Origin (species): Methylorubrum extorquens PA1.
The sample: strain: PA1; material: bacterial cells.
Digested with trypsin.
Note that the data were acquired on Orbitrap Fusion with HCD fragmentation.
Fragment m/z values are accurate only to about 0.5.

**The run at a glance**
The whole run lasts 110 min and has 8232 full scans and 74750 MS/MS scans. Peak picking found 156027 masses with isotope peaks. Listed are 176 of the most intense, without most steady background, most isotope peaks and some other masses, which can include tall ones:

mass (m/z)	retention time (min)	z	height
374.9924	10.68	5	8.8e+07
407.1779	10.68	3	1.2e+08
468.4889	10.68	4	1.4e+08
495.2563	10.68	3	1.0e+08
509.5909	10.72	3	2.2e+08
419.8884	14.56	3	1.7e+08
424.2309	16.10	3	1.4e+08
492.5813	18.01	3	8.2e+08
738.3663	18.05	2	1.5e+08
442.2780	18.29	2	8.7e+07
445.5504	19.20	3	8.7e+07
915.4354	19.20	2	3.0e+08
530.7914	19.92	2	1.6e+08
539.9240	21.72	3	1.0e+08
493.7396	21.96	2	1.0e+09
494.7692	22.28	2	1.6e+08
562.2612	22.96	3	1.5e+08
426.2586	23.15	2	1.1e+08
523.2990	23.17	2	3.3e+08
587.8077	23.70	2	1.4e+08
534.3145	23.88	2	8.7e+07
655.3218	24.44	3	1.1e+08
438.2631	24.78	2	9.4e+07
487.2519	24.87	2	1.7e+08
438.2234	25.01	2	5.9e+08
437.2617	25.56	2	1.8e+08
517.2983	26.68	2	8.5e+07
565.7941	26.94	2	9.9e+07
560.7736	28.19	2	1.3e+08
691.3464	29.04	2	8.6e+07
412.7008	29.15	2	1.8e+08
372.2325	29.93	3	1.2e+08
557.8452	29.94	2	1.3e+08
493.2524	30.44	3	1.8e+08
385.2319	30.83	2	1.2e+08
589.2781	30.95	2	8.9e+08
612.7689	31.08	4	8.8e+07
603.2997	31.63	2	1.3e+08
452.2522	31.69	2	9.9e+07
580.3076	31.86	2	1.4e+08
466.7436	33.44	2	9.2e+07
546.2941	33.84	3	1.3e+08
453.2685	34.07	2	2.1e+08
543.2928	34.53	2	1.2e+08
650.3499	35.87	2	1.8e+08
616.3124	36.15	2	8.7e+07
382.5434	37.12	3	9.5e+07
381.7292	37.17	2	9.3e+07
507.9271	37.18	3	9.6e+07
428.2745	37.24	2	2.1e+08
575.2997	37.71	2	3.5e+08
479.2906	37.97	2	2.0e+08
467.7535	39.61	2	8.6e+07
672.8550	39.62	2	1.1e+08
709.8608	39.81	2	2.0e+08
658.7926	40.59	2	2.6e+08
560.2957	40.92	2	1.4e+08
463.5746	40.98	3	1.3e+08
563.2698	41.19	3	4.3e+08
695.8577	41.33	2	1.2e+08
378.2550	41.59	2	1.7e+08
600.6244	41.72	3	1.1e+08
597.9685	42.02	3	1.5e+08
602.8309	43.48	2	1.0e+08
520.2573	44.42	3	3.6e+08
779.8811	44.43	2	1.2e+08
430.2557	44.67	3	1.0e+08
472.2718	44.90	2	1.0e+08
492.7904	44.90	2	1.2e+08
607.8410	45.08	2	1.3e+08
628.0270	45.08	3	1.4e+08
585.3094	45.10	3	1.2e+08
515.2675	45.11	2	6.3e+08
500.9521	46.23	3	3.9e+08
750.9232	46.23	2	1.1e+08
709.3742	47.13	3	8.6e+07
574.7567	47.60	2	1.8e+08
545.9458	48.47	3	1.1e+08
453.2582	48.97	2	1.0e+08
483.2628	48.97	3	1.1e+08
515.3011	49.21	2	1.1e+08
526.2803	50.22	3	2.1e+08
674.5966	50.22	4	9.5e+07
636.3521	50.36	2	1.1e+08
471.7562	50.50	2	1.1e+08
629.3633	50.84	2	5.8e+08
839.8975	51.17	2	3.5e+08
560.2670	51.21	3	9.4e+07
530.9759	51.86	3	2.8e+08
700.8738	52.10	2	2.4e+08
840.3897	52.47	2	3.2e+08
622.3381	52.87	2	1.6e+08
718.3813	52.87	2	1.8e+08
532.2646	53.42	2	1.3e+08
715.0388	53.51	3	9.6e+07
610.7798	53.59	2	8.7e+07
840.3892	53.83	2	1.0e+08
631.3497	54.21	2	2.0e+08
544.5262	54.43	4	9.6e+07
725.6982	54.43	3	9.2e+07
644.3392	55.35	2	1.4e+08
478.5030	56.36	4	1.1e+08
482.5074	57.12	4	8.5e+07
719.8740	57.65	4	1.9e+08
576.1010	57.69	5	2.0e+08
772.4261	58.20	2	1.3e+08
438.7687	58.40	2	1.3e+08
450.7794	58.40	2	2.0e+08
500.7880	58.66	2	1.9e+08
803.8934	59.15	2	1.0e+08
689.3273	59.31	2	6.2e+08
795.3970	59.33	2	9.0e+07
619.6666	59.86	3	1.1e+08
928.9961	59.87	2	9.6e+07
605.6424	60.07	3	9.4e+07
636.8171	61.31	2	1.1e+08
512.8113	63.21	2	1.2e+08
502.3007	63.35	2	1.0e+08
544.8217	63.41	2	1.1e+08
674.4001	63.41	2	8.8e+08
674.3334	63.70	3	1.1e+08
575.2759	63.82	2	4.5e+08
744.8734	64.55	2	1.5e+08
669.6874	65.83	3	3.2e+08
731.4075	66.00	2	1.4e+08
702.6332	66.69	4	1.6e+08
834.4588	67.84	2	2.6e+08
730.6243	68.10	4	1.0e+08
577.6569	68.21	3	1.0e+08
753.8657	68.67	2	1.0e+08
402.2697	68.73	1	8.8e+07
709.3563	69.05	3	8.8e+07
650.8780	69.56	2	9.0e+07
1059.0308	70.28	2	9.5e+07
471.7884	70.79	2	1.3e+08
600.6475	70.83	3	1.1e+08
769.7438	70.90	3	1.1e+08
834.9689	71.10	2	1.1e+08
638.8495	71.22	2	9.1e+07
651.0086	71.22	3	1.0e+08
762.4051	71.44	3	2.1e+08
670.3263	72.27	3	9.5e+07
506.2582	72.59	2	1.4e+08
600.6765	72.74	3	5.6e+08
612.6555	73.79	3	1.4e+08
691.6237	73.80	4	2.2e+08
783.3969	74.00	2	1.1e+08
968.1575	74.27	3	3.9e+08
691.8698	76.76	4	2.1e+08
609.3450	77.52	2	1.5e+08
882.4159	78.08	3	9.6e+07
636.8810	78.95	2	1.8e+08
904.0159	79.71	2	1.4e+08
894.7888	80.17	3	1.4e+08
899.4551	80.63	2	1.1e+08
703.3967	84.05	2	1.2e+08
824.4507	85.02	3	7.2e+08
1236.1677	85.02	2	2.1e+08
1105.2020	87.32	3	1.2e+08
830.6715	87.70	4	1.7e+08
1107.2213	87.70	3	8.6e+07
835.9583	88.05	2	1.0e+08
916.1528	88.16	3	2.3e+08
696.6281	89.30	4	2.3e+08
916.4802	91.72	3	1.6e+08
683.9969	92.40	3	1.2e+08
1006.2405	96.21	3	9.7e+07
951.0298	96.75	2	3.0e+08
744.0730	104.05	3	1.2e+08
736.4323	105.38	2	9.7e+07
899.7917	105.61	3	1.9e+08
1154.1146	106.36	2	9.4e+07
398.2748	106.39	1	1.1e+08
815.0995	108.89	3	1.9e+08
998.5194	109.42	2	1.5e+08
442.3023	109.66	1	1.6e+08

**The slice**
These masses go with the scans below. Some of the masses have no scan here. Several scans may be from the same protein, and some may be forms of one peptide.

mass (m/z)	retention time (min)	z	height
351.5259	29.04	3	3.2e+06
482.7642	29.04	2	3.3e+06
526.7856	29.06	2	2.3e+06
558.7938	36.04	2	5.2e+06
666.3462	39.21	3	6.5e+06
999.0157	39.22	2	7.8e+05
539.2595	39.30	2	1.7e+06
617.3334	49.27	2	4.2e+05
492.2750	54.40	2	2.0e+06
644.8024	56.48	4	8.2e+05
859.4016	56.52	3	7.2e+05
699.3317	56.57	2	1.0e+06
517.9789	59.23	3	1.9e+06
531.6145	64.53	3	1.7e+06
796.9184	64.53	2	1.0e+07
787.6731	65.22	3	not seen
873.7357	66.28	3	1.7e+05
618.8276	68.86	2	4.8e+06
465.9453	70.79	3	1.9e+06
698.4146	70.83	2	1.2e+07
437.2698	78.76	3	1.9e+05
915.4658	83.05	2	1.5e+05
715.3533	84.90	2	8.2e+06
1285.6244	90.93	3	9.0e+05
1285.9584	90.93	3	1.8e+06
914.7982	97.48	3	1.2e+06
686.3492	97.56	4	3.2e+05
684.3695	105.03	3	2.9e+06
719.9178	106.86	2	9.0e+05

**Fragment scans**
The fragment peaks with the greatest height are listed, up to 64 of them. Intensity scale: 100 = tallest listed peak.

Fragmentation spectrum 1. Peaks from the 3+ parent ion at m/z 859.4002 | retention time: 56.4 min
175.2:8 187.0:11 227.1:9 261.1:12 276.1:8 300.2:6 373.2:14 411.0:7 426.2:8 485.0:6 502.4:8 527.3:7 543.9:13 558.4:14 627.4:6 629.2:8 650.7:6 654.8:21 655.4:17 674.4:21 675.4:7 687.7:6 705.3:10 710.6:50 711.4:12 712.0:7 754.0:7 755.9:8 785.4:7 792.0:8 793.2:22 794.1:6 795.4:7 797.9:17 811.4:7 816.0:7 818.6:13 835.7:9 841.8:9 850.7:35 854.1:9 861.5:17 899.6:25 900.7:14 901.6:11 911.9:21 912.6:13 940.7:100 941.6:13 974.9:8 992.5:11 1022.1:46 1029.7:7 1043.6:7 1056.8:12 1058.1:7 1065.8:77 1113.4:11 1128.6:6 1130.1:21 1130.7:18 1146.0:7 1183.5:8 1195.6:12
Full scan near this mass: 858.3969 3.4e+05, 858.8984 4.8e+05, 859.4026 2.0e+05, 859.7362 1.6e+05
Fragment ions: 175.2 [y1], 793.2 [y13++], 861.5 [y14++], 911.9 [y15++], 940.7 [y16++], 1022.1 [y17++], 1065.8 [y18++], 1130.1 [y19++], 1195.6 [y20++], 187.0 [b2], 992.5 [b9], 300.2 [b3-H2O]
Rank 1: ADMESYGTHYIGRPSPLYYAER (high)
From: a variant or close relative of Tryptophan synthase beta chain (trpB, B7L1H4, Methylorubrum extorquens)

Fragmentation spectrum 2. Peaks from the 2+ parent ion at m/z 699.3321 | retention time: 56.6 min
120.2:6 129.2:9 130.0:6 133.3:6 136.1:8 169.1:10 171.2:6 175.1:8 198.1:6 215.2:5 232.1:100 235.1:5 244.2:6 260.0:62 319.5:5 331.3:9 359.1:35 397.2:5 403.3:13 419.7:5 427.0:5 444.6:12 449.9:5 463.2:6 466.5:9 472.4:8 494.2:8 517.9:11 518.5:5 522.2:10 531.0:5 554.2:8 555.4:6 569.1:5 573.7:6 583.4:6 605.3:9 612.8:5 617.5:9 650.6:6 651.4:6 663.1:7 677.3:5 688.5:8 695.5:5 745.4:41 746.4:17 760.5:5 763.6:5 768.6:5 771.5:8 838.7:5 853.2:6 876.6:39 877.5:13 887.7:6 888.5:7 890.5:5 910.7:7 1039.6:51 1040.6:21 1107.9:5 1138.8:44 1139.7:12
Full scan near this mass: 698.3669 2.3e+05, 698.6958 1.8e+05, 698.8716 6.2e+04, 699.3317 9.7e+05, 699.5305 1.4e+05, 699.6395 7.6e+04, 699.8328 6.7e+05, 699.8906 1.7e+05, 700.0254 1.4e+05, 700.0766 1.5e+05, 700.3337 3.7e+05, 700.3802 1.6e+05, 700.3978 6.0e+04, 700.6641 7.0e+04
Fragment ions: 175.1 [y1], 403.3 [y3], 617.5 [y5], 688.5 [y6], 745.4 [y7], 876.6 [y8], 1039.6 [y9], 1138.8 [y10], 260.0 [b2], 359.1 [b3], 522.2 [b4], 133.3 [a1], 232.1 [a2], 331.3 [a3], 494.2 [a4], 136.1 [immonium Y], 746.4 [y7 isotope], 877.5 [y8 isotope], 1040.6 [y9 isotope], 1139.7 [y10 isotope]
Rank 1: C[Carbamidomethyl]VVYMGAVDVER (high)
From: Tryptophan synthase beta chain (trpB, B7L1H4, Methylorubrum extorquens)

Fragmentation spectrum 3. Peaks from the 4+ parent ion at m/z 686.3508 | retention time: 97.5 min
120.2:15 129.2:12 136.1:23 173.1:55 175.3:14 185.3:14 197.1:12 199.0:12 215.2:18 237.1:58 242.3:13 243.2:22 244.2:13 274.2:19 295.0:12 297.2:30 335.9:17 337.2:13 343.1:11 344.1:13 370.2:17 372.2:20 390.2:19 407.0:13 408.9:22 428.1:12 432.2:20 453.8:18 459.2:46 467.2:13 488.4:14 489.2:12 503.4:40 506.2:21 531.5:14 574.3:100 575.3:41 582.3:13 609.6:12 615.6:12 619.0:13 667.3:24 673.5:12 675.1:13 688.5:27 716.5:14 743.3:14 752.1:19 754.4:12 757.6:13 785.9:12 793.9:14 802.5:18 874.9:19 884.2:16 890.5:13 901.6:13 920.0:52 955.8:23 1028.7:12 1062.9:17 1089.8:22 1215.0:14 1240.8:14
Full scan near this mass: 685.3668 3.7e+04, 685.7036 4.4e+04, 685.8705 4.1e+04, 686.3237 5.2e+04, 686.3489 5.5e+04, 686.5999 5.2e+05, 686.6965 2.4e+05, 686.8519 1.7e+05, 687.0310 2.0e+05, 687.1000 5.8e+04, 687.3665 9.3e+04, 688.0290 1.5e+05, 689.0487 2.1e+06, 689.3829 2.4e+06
Fragment ions: 175.3 [y1], 432.2 [y3], 503.4 [y4], 574.3 [y5], 673.5 [y6], 609.6 [y11++], 752.1 [y14++], 884.2 [y16++], 1062.9 [y20++], 506.2 [b5], 1240.8 [b12], 344.1 [y2-NH3], 488.4 [b5-H2O], 237.1 [a2], 716.5 [y13++ or b7-NH3], 802.5 [y7 or y15++], 136.1 [immonium Y], 575.3 [y5 isotope]
Rank 1: TYAAVINTAAYTAVDKAESEVAAAWR (high)
From: a variant or close relative of dTDP-4-dehydrorhamnose reductase (Mchl_2671, B7KNS2, Methylorubrum extorquens)

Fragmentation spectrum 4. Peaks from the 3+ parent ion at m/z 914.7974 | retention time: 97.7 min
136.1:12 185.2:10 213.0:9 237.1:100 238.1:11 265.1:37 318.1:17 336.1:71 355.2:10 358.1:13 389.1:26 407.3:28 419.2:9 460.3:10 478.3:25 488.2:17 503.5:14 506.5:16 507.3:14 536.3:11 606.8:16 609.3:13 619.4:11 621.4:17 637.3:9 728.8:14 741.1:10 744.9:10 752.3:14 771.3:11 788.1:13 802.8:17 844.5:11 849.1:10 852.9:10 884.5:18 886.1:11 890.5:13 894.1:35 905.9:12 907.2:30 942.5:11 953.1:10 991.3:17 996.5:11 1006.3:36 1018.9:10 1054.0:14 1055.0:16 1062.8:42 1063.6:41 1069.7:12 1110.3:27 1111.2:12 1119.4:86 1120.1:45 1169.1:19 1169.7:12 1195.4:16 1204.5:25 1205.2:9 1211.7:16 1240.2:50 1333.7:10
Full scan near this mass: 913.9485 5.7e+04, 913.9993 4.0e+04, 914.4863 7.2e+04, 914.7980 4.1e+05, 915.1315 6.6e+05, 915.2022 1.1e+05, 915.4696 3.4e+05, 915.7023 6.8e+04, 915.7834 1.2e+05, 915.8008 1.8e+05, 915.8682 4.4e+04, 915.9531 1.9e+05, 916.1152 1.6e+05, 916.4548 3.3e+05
The same neutral mass as scan 3, at another charge and at about the same time. Shared peaks include that scan's b5, y4, y14++ and y20++.
Fragment ions: 503.5 [y4], 752.3 [y14++], 802.8 [y15++], 637.3 [y18+++], 1062.8 [y20++], 1119.4 [y21++], 1169.1 [y22++], 1204.5 [y23++], 265.1 [b2], 336.1 [b3], 407.3 [b4], 506.5 [b5], 619.4 [b6], 318.1 [b3-H2O], 389.1 [b4-H2O], 488.2 [b5-H2O], 237.1 [a2], 478.3 [a5 or y13+++], 136.1 [immonium Y]
Rank 1: TYAAVINTAAYTAVDKAESEVAAAWR (fairly high)
From: a variant or close relative of dTDP-4-dehydrorhamnose reductase (Mchl_2671, B7KNS2, Methylorubrum extorquens)

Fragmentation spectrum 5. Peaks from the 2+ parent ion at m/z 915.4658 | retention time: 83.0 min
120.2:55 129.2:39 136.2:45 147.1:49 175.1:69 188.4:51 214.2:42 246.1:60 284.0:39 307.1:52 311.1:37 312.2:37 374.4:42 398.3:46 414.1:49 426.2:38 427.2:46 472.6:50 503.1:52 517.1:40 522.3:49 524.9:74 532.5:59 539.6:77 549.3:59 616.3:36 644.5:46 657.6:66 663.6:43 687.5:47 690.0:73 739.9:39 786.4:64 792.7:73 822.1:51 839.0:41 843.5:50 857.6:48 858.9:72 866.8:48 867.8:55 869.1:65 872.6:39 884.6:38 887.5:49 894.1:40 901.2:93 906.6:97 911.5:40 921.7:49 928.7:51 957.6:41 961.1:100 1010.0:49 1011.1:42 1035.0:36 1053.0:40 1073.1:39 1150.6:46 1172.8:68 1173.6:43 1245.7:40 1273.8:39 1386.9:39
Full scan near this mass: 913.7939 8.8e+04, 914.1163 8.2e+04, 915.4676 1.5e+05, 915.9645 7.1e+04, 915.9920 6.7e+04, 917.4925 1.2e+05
Fragment ions: 175.1 [y1], 246.1 [y2], 616.3 [y6], 687.5 [y7], 786.4 [y8], 857.6 [y9], 928.7 [y10], 1172.8 [y12], 1273.8 [y13], 1386.9 [y14], 312.2 [b3-NH3], 426.2 [b4-H2O], 427.2 [b4-NH3], 906.6 [precursor-H2O++], 1173.6 [y12 isotope]
Rank 1: QSLDITDEAAVAAALDAR (high)
From: dTDP-4-dehydrorhamnose reductase (Mchl_2671, B7KNS2, Methylorubrum extorquens)

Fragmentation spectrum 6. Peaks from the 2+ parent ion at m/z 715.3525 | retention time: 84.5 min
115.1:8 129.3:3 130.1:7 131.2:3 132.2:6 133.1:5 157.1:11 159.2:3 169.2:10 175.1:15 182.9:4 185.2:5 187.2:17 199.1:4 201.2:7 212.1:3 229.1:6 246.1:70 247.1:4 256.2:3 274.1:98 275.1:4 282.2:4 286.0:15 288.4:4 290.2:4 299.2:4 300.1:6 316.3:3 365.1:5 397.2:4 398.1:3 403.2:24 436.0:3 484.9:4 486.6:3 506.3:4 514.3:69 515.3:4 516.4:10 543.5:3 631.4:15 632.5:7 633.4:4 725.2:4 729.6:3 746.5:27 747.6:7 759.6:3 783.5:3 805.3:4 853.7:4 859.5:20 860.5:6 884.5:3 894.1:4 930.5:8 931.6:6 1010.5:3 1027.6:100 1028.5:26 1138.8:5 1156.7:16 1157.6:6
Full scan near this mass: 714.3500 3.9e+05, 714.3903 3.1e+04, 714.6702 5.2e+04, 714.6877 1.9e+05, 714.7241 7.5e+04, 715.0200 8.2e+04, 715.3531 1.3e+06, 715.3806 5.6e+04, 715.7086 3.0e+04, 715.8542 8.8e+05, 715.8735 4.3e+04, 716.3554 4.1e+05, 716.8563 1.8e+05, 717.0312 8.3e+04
Fragment ions: 175.1 [y1], 290.2 [y2], 516.4 [y4], 631.4 [y5], 746.5 [y6], 859.5 [y7], 930.5 [y8], 1027.6 [y9], 514.3 [y9++], 1156.7 [y10], 274.1 [b2], 157.1 [y1-H2O], 256.2 [b2-H2O], 246.1 [a2], 403.2 [b3 or y3], 159.2 [immonium W], 632.5 [y5 isotope], 747.6 [y6 isotope], 860.5 [y7 isotope], 931.6 [y8 isotope], 1028.5 [y9 isotope], 1157.6 [y10 isotope]
Rank 1: SWEPALDDILDR (high)
From: dTDP-4-dehydrorhamnose reductase (Mchl_2671, B7KNS2, Methylorubrum extorquens)

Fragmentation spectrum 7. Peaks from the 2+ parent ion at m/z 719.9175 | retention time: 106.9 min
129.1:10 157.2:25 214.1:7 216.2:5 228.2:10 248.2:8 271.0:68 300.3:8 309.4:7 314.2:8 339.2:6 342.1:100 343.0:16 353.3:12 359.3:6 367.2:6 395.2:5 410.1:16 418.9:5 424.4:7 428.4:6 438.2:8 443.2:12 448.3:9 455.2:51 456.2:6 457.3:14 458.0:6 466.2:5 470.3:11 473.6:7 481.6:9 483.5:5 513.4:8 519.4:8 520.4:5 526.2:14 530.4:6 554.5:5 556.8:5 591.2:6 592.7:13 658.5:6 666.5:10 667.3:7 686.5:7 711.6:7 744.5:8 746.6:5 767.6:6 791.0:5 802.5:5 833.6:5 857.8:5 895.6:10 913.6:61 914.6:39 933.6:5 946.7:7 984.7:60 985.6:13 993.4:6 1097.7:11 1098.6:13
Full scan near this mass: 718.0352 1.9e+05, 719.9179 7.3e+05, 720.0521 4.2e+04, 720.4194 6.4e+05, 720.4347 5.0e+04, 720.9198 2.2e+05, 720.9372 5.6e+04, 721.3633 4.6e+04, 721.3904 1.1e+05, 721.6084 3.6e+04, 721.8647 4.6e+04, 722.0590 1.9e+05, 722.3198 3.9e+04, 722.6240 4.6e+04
Fragment ions: 248.2 [y2], 448.3 [y4], 519.4 [y5], 913.6 [y9], 457.3 [y9++], 984.7 [y10], 1097.7 [y11], 157.2 [b1], 271.0 [b2], 342.1 [b3], 455.2 [b4], 526.2 [b5], 359.3 [y3-H2O], 895.6 [y9-H2O], 438.2 [b4-NH3], 314.2 [a3], 666.5 [a7], 129.1 [a1 or y1-H2O], 456.2 [b4 isotope], 914.6 [y9 isotope], 985.6 [y10 isotope]
Rank 1: [Carbamyl]-LNALAPAILAAETK (fairly high)
From: dTDP-4-dehydrorhamnose reductase (Mchl_2671, B7KNS2, Methylorubrum extorquens)

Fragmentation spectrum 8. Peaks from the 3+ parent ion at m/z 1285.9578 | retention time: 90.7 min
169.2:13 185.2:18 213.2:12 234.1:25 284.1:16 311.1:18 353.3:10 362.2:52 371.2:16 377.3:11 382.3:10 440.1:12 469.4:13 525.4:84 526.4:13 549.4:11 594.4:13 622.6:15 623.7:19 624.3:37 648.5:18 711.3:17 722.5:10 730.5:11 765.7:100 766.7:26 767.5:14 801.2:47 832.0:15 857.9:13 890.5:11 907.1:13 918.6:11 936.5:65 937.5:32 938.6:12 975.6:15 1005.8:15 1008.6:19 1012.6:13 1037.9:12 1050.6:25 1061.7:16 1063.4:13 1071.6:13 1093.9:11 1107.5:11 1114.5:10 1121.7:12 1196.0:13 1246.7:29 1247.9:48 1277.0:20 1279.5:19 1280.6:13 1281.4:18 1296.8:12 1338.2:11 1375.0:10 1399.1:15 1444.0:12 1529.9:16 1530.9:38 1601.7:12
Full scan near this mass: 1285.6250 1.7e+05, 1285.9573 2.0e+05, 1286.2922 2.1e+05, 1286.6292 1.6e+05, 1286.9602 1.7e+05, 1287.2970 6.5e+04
Fragment ions: 234.1 [y2], 362.2 [y4], 525.4 [y5], 624.3 [y6], 711.3 [y7], 936.5 [y9], 1050.6 [y10], 1246.7 [y12], 765.7 [y15++], 801.2 [y16++], 185.2 [b2], 730.5 [b7], 918.6 [b9], 648.5 [b12++], 975.6 [y19-H2O++], 377.3 [b4-H2O], 1529.9 [y15 or a14], 526.4 [y5 isotope], 937.5 [y9 isotope]
Rank 1: AIPLVHVSTDYVFDGSGEGFYAPDAPVNPQSVYGASK with an M+1 precursor (fairly high)
From: dTDP-4-dehydrorhamnose reductase (Mchl_2671, B7KNS2, Methylorubrum extorquens)

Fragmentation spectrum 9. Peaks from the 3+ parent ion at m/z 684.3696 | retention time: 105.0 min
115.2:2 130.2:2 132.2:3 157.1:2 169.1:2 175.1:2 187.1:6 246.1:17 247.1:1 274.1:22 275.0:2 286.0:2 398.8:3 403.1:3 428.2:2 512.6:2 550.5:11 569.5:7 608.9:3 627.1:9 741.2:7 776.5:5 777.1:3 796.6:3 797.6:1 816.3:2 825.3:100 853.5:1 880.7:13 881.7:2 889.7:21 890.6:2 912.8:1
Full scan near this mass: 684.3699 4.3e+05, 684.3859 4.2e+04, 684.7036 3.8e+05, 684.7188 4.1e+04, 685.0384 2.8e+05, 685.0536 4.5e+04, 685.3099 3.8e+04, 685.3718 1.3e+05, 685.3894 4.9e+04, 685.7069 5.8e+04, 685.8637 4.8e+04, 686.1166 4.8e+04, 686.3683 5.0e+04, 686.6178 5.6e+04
Fragment ions: 175.1 [y1], 428.2 [y4], 796.6 [y7], 398.8 [y7++], 569.5 [y10++], 627.1 [y11++], 741.2 [y13++], 776.5 [y14++], 825.3 [y15++], 550.5 [y15+++], 403.1 [b3], 157.1 [y1-H2O], 246.1 [a2], 274.1 [b2 or y2], 880.7 [b16-H2O++ or y16-H2O++], 889.7 [y16++ or b16++], 797.6 [y7 isotope]
Rank 1: SWEPALDDILDRLVGPVR (high)
From: dTDP-4-dehydrorhamnose reductase (Mchl_2671, B7KNS2, Methylorubrum extorquens)

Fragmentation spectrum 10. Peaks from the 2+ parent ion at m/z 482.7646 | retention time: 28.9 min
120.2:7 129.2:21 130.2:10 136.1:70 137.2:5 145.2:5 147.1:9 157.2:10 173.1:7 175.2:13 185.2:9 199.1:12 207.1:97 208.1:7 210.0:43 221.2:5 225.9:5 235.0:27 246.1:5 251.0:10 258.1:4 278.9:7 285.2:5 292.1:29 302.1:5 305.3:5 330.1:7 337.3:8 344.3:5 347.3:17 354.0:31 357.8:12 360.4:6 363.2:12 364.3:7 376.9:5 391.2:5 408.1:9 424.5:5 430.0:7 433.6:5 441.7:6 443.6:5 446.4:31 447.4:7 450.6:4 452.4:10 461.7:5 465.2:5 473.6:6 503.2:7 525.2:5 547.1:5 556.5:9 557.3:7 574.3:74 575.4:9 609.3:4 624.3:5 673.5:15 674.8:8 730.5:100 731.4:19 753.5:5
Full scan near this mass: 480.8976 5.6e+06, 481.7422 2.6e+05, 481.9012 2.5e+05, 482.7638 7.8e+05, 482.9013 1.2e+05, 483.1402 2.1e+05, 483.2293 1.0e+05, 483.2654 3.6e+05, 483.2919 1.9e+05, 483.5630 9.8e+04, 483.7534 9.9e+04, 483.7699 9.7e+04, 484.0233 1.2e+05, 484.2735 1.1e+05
Fragment ions: 175.2 [y1], 347.3 [y3], 446.4 [y4], 574.3 [y5], 673.5 [y6], 730.5 [y7], 235.0 [b2], 292.1 [b3], 391.2 [b4], 157.2 [y1-H2O], 207.1 [a2], 136.1 [immonium Y], 575.4 [y5 isotope], 731.4 [y7 isotope]
Rank 1: AYGVQVTAR (high)
From: Uncharacterized protein (BK022_08780, A0A1S1P6M5, Methylorubrum extorquens)

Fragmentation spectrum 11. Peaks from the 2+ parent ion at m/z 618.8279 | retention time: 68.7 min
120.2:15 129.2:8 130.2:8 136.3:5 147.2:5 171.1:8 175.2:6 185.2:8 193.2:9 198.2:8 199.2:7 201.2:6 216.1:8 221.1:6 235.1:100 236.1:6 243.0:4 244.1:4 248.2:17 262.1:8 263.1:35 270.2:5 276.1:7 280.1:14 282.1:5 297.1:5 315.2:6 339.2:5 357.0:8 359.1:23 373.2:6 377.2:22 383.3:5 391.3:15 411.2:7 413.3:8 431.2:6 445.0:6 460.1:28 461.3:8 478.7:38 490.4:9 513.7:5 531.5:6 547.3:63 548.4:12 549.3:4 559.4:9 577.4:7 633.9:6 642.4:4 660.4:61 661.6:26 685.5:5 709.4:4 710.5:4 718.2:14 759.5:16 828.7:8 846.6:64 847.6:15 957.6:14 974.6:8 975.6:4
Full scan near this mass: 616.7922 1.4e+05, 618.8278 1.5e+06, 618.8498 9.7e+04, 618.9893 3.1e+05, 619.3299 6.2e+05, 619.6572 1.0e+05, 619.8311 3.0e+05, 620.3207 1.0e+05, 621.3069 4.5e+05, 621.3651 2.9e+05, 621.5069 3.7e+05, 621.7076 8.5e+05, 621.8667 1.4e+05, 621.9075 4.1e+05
Fragment ions: 147.2 [y1], 248.2 [y2], 377.2 [y3], 490.4 [y4], 547.3 [y5], 660.4 [y6], 759.5 [y7], 846.6 [y8], 974.6 [y9], 263.1 [b2], 391.3 [b3], 577.4 [b5], 359.1 [y3-H2O], 642.4 [y6-H2O], 957.6 [y9-NH3], 373.2 [b3-H2O], 460.1 [b4-H2O], 235.1 [a2], 120.2 [immonium F], 548.4 [y5 isotope], 661.6 [y6 isotope], 847.6 [y8 isotope], 975.6 [y9 isotope]
Rank 1: DFQSVIGIETK (high)
From: Tryptophan synthase beta chain (trpB, B7L1H4, Methylorubrum extorquens)

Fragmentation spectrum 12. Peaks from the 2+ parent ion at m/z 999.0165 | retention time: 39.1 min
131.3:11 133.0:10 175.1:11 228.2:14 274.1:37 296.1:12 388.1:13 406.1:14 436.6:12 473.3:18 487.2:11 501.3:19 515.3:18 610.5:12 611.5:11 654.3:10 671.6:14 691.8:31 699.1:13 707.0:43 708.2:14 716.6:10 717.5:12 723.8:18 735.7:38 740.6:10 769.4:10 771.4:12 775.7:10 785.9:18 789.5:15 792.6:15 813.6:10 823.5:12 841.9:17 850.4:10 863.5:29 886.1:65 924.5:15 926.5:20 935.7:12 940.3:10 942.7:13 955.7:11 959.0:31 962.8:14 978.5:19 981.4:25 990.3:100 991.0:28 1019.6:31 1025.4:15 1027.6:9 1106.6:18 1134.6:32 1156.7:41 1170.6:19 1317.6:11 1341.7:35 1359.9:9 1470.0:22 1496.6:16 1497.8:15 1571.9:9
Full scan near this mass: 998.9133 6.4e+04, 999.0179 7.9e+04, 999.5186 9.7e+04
Fragment ions: 175.1 [y1], 406.1 [y3], 691.8 [y6], 792.6 [y7], 863.5 [y8], 962.8 [y9], 1019.6 [y10], 1156.7 [y11], 1341.7 [y13], 671.6 [y13++], 707.0 [y14++], 1470.0 [y15], 735.7 [y15++], 785.9 [y16++], 886.1 [y18++], 942.7 [y19++], 978.5 [b10], 1134.6 [b12], 228.2 [y2-H2O], 823.5 [b9-H2O], 1359.9 [b15-H2O], 813.6 [a9], 501.3 [y4-H2O or y10-H2O++], 990.3 [precursor-H2O++]
Rank 1: IIAETGAGQHGVATATLC[Carbamidomethyl]AR (high)
From: Tryptophan synthase beta chain (trpB, B7L1H4, Methylorubrum extorquens)

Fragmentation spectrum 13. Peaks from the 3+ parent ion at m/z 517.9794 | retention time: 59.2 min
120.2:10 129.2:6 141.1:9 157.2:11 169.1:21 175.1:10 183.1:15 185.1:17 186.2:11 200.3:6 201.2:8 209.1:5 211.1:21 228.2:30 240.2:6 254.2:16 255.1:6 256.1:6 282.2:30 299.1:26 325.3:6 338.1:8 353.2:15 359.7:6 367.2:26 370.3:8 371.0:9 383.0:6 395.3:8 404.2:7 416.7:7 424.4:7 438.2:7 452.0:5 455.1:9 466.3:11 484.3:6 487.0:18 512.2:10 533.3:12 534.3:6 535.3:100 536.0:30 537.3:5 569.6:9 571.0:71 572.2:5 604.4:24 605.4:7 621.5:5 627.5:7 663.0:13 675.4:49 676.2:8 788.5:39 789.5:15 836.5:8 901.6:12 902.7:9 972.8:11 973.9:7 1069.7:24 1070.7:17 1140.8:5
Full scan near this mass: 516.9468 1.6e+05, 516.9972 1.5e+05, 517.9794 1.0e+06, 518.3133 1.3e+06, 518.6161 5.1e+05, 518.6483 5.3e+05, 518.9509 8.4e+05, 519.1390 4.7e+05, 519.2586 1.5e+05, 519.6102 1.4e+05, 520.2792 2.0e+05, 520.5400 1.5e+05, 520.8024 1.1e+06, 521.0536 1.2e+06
Fragment ions: 175.1 [y1], 404.2 [y3], 533.3 [y4], 604.4 [y5], 675.4 [y6], 788.5 [y7], 901.6 [y8], 972.8 [y9], 487.0 [y9++], 1069.7 [y10], 535.3 [y10++], 1140.8 [y11], 571.0 [y11++], 627.5 [y12++], 663.0 [y13++], 228.2 [b2], 299.1 [b3], 383.0 [b8++], 157.2 [y1-H2O], 282.2 [b3-NH3], 466.3 [b5-NH3], 200.3 [a2], 512.2 [precursor-H2O+++], 534.3 [y4 isotope], 605.4 [y5 isotope], 676.2 [y6 isotope], 789.5 [y7 isotope], 973.9 [y9 isotope], 1070.7 [y10 isotope]
Rank 1: LNALAPAILAAETKR (high)
From: dTDP-4-dehydrorhamnose reductase (Mchl_2671, B7KNS2, Methylorubrum extorquens)

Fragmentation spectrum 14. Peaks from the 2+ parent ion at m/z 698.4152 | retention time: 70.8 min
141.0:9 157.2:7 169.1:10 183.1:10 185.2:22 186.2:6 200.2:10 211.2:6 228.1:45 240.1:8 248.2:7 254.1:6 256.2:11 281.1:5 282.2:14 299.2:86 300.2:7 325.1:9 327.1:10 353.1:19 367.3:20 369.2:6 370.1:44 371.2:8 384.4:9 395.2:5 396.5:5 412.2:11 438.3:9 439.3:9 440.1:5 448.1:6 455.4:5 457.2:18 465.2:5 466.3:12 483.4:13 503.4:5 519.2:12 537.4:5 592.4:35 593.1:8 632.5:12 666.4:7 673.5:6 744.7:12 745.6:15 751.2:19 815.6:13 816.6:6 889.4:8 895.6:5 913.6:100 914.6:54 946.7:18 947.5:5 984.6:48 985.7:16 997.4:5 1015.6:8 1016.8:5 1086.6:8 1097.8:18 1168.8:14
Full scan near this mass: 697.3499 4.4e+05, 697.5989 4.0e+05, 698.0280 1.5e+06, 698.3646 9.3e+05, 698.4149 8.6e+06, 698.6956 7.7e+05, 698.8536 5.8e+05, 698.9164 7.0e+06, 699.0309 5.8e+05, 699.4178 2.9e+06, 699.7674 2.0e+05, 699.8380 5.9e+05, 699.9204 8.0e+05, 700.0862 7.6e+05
Compared with scan 7, this peptide measures about 43.00 Da lighter. Shared peaks include scan 7's y2, y5, y9, y10 and y11. Shifted by that mass: that scan's b2 to 228.1, b3 to 299.2, b4 to 412.2, b5 to 483.4.
Fragment ions: 248.2 [y2], 519.2 [y5], 632.5 [y6], 745.6 [y7], 913.6 [y9], 984.6 [y10], 1097.8 [y11], 1168.8 [y12], 228.1 [b2], 299.2 [b3], 412.2 [b4], 483.4 [b5], 895.6 [y9-H2O], 211.2 [b2-NH3], 281.1 [b3-H2O], 282.2 [b3-NH3], 395.2 [b4-NH3], 466.3 [b5-NH3], 200.2 [a2], 384.4 [a4], 455.4 [a5], 914.6 [y9 isotope], 985.7 [y10 isotope]
Rank 1: LNALAPAILAAETK (high)
From: dTDP-4-dehydrorhamnose reductase (Mchl_2671, B7KNS2, Methylorubrum extorquens)

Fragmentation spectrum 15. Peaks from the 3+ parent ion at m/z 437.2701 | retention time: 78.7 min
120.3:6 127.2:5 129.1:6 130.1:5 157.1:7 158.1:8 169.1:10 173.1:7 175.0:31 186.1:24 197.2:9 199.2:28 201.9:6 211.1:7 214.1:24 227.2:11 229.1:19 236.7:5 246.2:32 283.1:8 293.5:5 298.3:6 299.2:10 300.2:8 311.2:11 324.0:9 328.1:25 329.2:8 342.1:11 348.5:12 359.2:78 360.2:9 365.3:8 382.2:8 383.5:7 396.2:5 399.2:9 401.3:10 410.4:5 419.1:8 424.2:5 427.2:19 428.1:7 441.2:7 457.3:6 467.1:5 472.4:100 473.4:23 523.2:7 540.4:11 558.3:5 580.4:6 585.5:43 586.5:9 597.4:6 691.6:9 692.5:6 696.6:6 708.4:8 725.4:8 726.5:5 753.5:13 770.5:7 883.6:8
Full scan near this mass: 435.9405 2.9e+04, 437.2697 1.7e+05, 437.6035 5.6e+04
Fragment ions: 175.0 [y1], 246.2 [y2], 359.2 [y3], 472.4 [y4], 585.5 [y5], 770.5 [y7], 883.6 [y8], 214.1 [b2], 328.1 [b3], 427.2 [b4], 540.4 [b5], 597.4 [b6], 299.2 [b6++], 725.4 [b7], 157.1 [y1-H2O], 158.1 [y1-NH3], 229.1 [y2-NH3], 342.1 [y3-NH3], 197.2 [b2-NH3], 311.2 [b3-NH3], 186.1 [a2], 399.2 [a4], 360.2 [y3 isotope], 428.1 [b4 isotope], 473.4 [y4 isotope], 586.5 [y5 isotope], 726.5 [b7 isotope]
Rank 1: VNNVLGQILLAR (high)
From: Tryptophan synthase beta chain (trpB, B7L1H4, Methylorubrum extorquens)

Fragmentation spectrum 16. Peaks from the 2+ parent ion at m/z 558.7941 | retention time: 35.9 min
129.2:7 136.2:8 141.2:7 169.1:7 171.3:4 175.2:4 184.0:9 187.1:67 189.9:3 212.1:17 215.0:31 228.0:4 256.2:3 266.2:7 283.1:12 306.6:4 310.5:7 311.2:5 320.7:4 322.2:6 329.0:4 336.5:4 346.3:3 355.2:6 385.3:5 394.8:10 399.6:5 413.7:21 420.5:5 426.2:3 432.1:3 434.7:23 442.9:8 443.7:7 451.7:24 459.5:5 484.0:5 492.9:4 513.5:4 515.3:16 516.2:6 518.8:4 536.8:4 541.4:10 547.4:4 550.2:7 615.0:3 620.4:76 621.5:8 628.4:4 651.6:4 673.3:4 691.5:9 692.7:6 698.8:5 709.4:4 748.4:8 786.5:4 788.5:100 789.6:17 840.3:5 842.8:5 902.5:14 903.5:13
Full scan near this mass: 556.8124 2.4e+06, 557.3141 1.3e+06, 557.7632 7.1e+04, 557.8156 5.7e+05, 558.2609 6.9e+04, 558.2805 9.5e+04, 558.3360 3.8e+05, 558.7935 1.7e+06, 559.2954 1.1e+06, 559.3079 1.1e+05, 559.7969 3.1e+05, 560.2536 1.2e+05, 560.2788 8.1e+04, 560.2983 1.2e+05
Fragment ions: 175.2 [y1], 322.2 [y2], 620.4 [y5], 691.5 [y6], 346.3 [y6++], 788.5 [y7], 394.8 [y7++], 902.5 [y8], 451.7 [y8++], 215.0 [b2], 442.9 [y8-H2O++], 187.1 [a2], 621.5 [y5 isotope], 789.6 [y7 isotope]
Rank 1: TLNPAPNSFR (high)
From: Tryptophan synthase beta chain (trpB, B7L1H4, Methylorubrum extorquens)

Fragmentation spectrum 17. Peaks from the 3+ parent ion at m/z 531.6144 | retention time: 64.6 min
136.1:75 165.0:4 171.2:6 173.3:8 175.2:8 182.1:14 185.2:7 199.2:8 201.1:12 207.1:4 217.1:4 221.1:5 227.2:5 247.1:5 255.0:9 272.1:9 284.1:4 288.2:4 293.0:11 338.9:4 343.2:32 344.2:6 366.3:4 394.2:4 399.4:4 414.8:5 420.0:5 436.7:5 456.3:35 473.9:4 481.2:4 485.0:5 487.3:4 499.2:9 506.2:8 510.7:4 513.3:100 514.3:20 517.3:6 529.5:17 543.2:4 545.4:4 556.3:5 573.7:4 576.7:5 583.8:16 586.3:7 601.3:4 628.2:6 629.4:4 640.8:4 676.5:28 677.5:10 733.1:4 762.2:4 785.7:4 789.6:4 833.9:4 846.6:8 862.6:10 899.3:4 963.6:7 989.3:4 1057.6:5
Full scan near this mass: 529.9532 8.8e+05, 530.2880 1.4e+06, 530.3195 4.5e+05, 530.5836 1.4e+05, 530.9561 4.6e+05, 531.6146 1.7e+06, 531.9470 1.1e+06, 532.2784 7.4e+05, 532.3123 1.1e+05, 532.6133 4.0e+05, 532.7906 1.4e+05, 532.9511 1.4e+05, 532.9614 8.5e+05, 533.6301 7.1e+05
Fragment ions: 175.2 [y1], 272.1 [y2], 343.2 [y3], 456.3 [y4], 513.3 [y5], 676.5 [y6], 862.6 [y8], 963.6 [y9], 201.1 [b2], 517.3 [b5], 846.6 [b8], 499.2 [b5-H2O], 173.3 [a2], 136.1 [immonium Y], 514.3 [y5 isotope], 677.5 [y6 isotope]
Rank 1: LSTQSLTDAYGLAPR (high)
From: dTDP-4-dehydrorhamnose reductase (Mchl_2671, B7KNS2, Methylorubrum extorquens)

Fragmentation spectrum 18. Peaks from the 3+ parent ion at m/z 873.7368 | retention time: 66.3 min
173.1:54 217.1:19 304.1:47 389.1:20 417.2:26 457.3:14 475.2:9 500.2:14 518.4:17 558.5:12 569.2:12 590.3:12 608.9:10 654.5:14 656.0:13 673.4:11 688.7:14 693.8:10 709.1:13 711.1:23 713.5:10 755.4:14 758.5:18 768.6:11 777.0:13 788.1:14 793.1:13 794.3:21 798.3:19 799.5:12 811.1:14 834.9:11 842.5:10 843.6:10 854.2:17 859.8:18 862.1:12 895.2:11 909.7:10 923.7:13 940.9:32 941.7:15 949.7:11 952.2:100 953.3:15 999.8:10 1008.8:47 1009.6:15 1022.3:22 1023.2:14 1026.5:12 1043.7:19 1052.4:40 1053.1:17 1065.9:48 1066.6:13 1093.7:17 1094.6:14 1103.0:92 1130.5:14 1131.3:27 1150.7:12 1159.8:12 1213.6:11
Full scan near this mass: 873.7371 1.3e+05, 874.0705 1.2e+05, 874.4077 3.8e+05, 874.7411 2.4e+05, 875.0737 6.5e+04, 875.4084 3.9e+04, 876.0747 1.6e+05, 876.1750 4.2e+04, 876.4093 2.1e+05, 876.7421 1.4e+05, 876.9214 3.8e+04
Fragment ions: none
Rank 1: unknown

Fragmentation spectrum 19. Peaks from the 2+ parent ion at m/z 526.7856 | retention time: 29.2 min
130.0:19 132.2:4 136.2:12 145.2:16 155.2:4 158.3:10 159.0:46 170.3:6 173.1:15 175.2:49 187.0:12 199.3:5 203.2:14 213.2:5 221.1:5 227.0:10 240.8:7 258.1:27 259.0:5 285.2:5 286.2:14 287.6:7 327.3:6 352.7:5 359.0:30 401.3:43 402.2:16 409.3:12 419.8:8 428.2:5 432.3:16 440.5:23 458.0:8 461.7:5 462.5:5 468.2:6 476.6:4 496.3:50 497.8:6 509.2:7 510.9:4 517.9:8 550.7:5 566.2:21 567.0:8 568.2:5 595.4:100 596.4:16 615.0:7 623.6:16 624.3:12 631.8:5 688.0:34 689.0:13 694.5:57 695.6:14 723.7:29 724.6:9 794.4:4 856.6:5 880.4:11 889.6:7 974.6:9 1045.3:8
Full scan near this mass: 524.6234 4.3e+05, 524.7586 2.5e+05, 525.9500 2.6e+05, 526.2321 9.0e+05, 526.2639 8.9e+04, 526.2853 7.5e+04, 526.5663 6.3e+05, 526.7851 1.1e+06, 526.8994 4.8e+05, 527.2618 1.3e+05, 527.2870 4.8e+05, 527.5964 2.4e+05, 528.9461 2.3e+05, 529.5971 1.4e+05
Fragment ions: 175.2 [y1], 409.3 [y3], 496.3 [y4], 595.4 [y5], 694.5 [y6], 880.4 [y7], 173.1 [b2], 359.0 [b3], 155.2 [b2-H2O], 145.2 [a2], 517.9 [precursor-H2O++], 159.0 [immonium W], 596.4 [y5 isotope], 695.6 [y6 isotope]
Rank 1: TAWVVSPHR (high)
From: dTDP-4-dehydrorhamnose reductase (Mchl_2671, B7KNS2, Methylorubrum extorquens)

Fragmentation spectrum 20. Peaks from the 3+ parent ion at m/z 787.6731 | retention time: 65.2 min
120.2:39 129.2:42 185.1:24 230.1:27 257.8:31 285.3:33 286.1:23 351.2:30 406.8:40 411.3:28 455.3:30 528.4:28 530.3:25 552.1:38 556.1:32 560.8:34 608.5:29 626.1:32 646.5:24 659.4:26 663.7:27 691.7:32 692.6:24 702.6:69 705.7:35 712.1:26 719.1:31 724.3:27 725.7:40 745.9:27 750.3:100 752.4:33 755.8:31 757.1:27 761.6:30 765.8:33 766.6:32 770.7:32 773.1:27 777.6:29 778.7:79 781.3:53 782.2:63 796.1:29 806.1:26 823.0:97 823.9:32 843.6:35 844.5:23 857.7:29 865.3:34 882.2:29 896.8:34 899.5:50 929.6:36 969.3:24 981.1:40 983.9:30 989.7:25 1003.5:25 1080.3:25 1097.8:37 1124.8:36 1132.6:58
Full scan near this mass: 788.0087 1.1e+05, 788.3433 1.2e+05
Fragment ions: none
Rank 1: no confident match

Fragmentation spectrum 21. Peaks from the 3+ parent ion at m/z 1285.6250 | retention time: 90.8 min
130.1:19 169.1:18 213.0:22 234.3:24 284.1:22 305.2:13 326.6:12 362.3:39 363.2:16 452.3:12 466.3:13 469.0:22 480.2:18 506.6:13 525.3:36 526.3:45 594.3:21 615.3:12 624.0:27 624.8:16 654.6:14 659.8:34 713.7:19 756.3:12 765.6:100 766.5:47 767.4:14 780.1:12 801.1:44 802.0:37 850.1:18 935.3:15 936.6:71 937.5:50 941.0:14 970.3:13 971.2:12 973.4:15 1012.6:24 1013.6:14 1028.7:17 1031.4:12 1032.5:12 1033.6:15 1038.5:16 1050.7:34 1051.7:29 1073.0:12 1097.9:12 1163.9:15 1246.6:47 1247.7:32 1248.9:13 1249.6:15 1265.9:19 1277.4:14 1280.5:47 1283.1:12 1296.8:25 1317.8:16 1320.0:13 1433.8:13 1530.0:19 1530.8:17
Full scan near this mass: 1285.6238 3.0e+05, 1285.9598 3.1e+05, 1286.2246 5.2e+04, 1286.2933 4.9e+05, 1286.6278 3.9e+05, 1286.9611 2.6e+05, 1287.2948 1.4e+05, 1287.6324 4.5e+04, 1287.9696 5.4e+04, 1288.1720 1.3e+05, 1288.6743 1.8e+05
Fragment ions: 234.3 [y2], 305.2 [y3], 362.3 [y4], 525.3 [y5], 936.6 [y9], 469.0 [y9++], 1050.7 [y10], 1246.6 [y12], 624.0 [y12++], 1317.8 [y13], 659.8 [y13++], 1530.0 [y15], 765.6 [y15++], 801.1 [y16++], 1033.6 [b10], 973.4 [b19++], 1163.9 [b22++], 130.1 [y1-NH3], 466.3 [a5], 937.5 [y9 isotope], 1051.7 [y10 isotope], 1247.7 [y12 isotope]
Rank 1: AIPLVHVSTDYVFDGSGEGFYAPDAPVNPQSVYGASK (fairly high)
From: dTDP-4-dehydrorhamnose reductase (Mchl_2671, B7KNS2, Methylorubrum extorquens)

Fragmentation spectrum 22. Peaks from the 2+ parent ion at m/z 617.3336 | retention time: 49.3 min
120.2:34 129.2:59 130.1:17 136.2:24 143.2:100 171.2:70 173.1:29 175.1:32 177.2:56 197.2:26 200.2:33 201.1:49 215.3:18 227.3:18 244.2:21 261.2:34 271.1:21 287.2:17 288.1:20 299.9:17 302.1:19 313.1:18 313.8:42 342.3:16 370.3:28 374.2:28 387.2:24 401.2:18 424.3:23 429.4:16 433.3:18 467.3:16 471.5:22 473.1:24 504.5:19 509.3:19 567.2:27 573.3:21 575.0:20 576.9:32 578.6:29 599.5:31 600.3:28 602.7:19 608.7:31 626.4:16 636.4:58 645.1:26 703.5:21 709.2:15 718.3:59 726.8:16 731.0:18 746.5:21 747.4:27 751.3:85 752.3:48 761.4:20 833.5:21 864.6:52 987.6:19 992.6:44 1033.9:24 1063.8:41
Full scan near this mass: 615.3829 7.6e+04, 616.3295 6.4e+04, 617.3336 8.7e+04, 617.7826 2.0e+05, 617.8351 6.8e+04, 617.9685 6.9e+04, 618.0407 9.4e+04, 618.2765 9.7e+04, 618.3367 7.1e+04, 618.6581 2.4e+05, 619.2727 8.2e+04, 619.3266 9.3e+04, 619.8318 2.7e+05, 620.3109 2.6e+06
Fragment ions: 175.1 [y1], 374.2 [y3], 636.4 [y5], 751.3 [y6], 864.6 [y7], 992.6 [y9], 1063.8 [y10], 171.2 [b2], 370.3 [b5], 761.4 [b8], 143.2 [a2], 342.3 [a5], 608.7 [precursor-H2O++], 136.2 [immonium Y], 752.3 [y6 isotope]
Rank 1: AVAGALDYVAQR (high)
From: Response regulator (BK022_13020, A0A1S1P017, Methylorubrum extorquens)

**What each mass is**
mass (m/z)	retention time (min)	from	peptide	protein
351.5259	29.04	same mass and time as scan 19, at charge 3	TAWVVSPHR	dTDP-4-dehydrorhamnose reductase (B7KNS2)
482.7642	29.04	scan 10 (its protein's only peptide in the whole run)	AYGVQVTAR	Uncharacterized protein (A0A1S1P6M5) (rests on one peptide)
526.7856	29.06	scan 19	TAWVVSPHR	dTDP-4-dehydrorhamnose reductase (B7KNS2)
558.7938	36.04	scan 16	TLNPAPNSFR	trpB
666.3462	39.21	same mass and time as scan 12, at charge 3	IIAETGAGQHGVATATLC[Carbamidomethyl]AR	trpB
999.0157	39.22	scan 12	IIAETGAGQHGVATATLC[Carbamidomethyl]AR	trpB
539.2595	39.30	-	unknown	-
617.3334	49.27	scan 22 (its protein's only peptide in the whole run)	AVAGALDYVAQR	Response regulator (A0A1S1P017) (rests on one peptide)
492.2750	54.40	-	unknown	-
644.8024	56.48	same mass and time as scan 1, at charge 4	ADMESYGTHYIGRPSPLYYAER	a variant or close relative of trpB
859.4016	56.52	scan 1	ADMESYGTHYIGRPSPLYYAER	a variant or close relative of trpB
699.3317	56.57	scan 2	C[Carbamidomethyl]VVYMGAVDVER	trpB
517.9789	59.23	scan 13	LNALAPAILAAETKR	dTDP-4-dehydrorhamnose reductase (B7KNS2)
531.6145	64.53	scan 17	LSTQSLTDAYGLAPR	dTDP-4-dehydrorhamnose reductase (B7KNS2)
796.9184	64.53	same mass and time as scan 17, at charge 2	LSTQSLTDAYGLAPR	dTDP-4-dehydrorhamnose reductase (B7KNS2)
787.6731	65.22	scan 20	unknown	-
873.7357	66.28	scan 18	unknown	-
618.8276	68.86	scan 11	DFQSVIGIETK	trpB
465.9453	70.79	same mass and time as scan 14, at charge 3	LNALAPAILAAETK	dTDP-4-dehydrorhamnose reductase (B7KNS2)
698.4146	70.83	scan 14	LNALAPAILAAETK	dTDP-4-dehydrorhamnose reductase (B7KNS2)
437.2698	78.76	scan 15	VNNVLGQILLAR	trpB
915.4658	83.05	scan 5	QSLDITDEAAVAAALDAR	dTDP-4-dehydrorhamnose reductase (B7KNS2)
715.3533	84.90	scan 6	SWEPALDDILDR	dTDP-4-dehydrorhamnose reductase (B7KNS2)
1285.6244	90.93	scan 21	AIPLVHVSTDYVFDGSGEGFYAPDAPVNPQSVYGASK	dTDP-4-dehydrorhamnose reductase (B7KNS2)
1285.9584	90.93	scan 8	AIPLVHVSTDYVFDGSGEGFYAPDAPVNPQSVYGASK with an M+1 precursor	dTDP-4-dehydrorhamnose reductase (B7KNS2)
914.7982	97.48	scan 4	TYAAVINTAAYTAVDKAESEVAAAWR	a variant or close relative of dTDP-4-dehydrorhamnose reductase (B7KNS2)
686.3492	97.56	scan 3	TYAAVINTAAYTAVDKAESEVAAAWR	a variant or close relative of dTDP-4-dehydrorhamnose reductase (B7KNS2)
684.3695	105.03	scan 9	SWEPALDDILDRLVGPVR	dTDP-4-dehydrorhamnose reductase (B7KNS2)
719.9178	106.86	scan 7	[Carbamyl]-LNALAPAILAAETK	dTDP-4-dehydrorhamnose reductase (B7KNS2)

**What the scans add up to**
- Scans 1, 2, 11, 12, 15 and 16: 6 peptides of Tryptophan synthase beta chain (trpB, B7L1H4, Methylorubrum extorquens) or of its close relatives.
- Scans 3, 4, 5, 6, 7, 8, 9, 13, 14, 17, 19 and 21: 9 peptides of dTDP-4-dehydrorhamnose reductase (Mchl_2671, B7KNS2, Methylorubrum extorquens) or of its close relatives.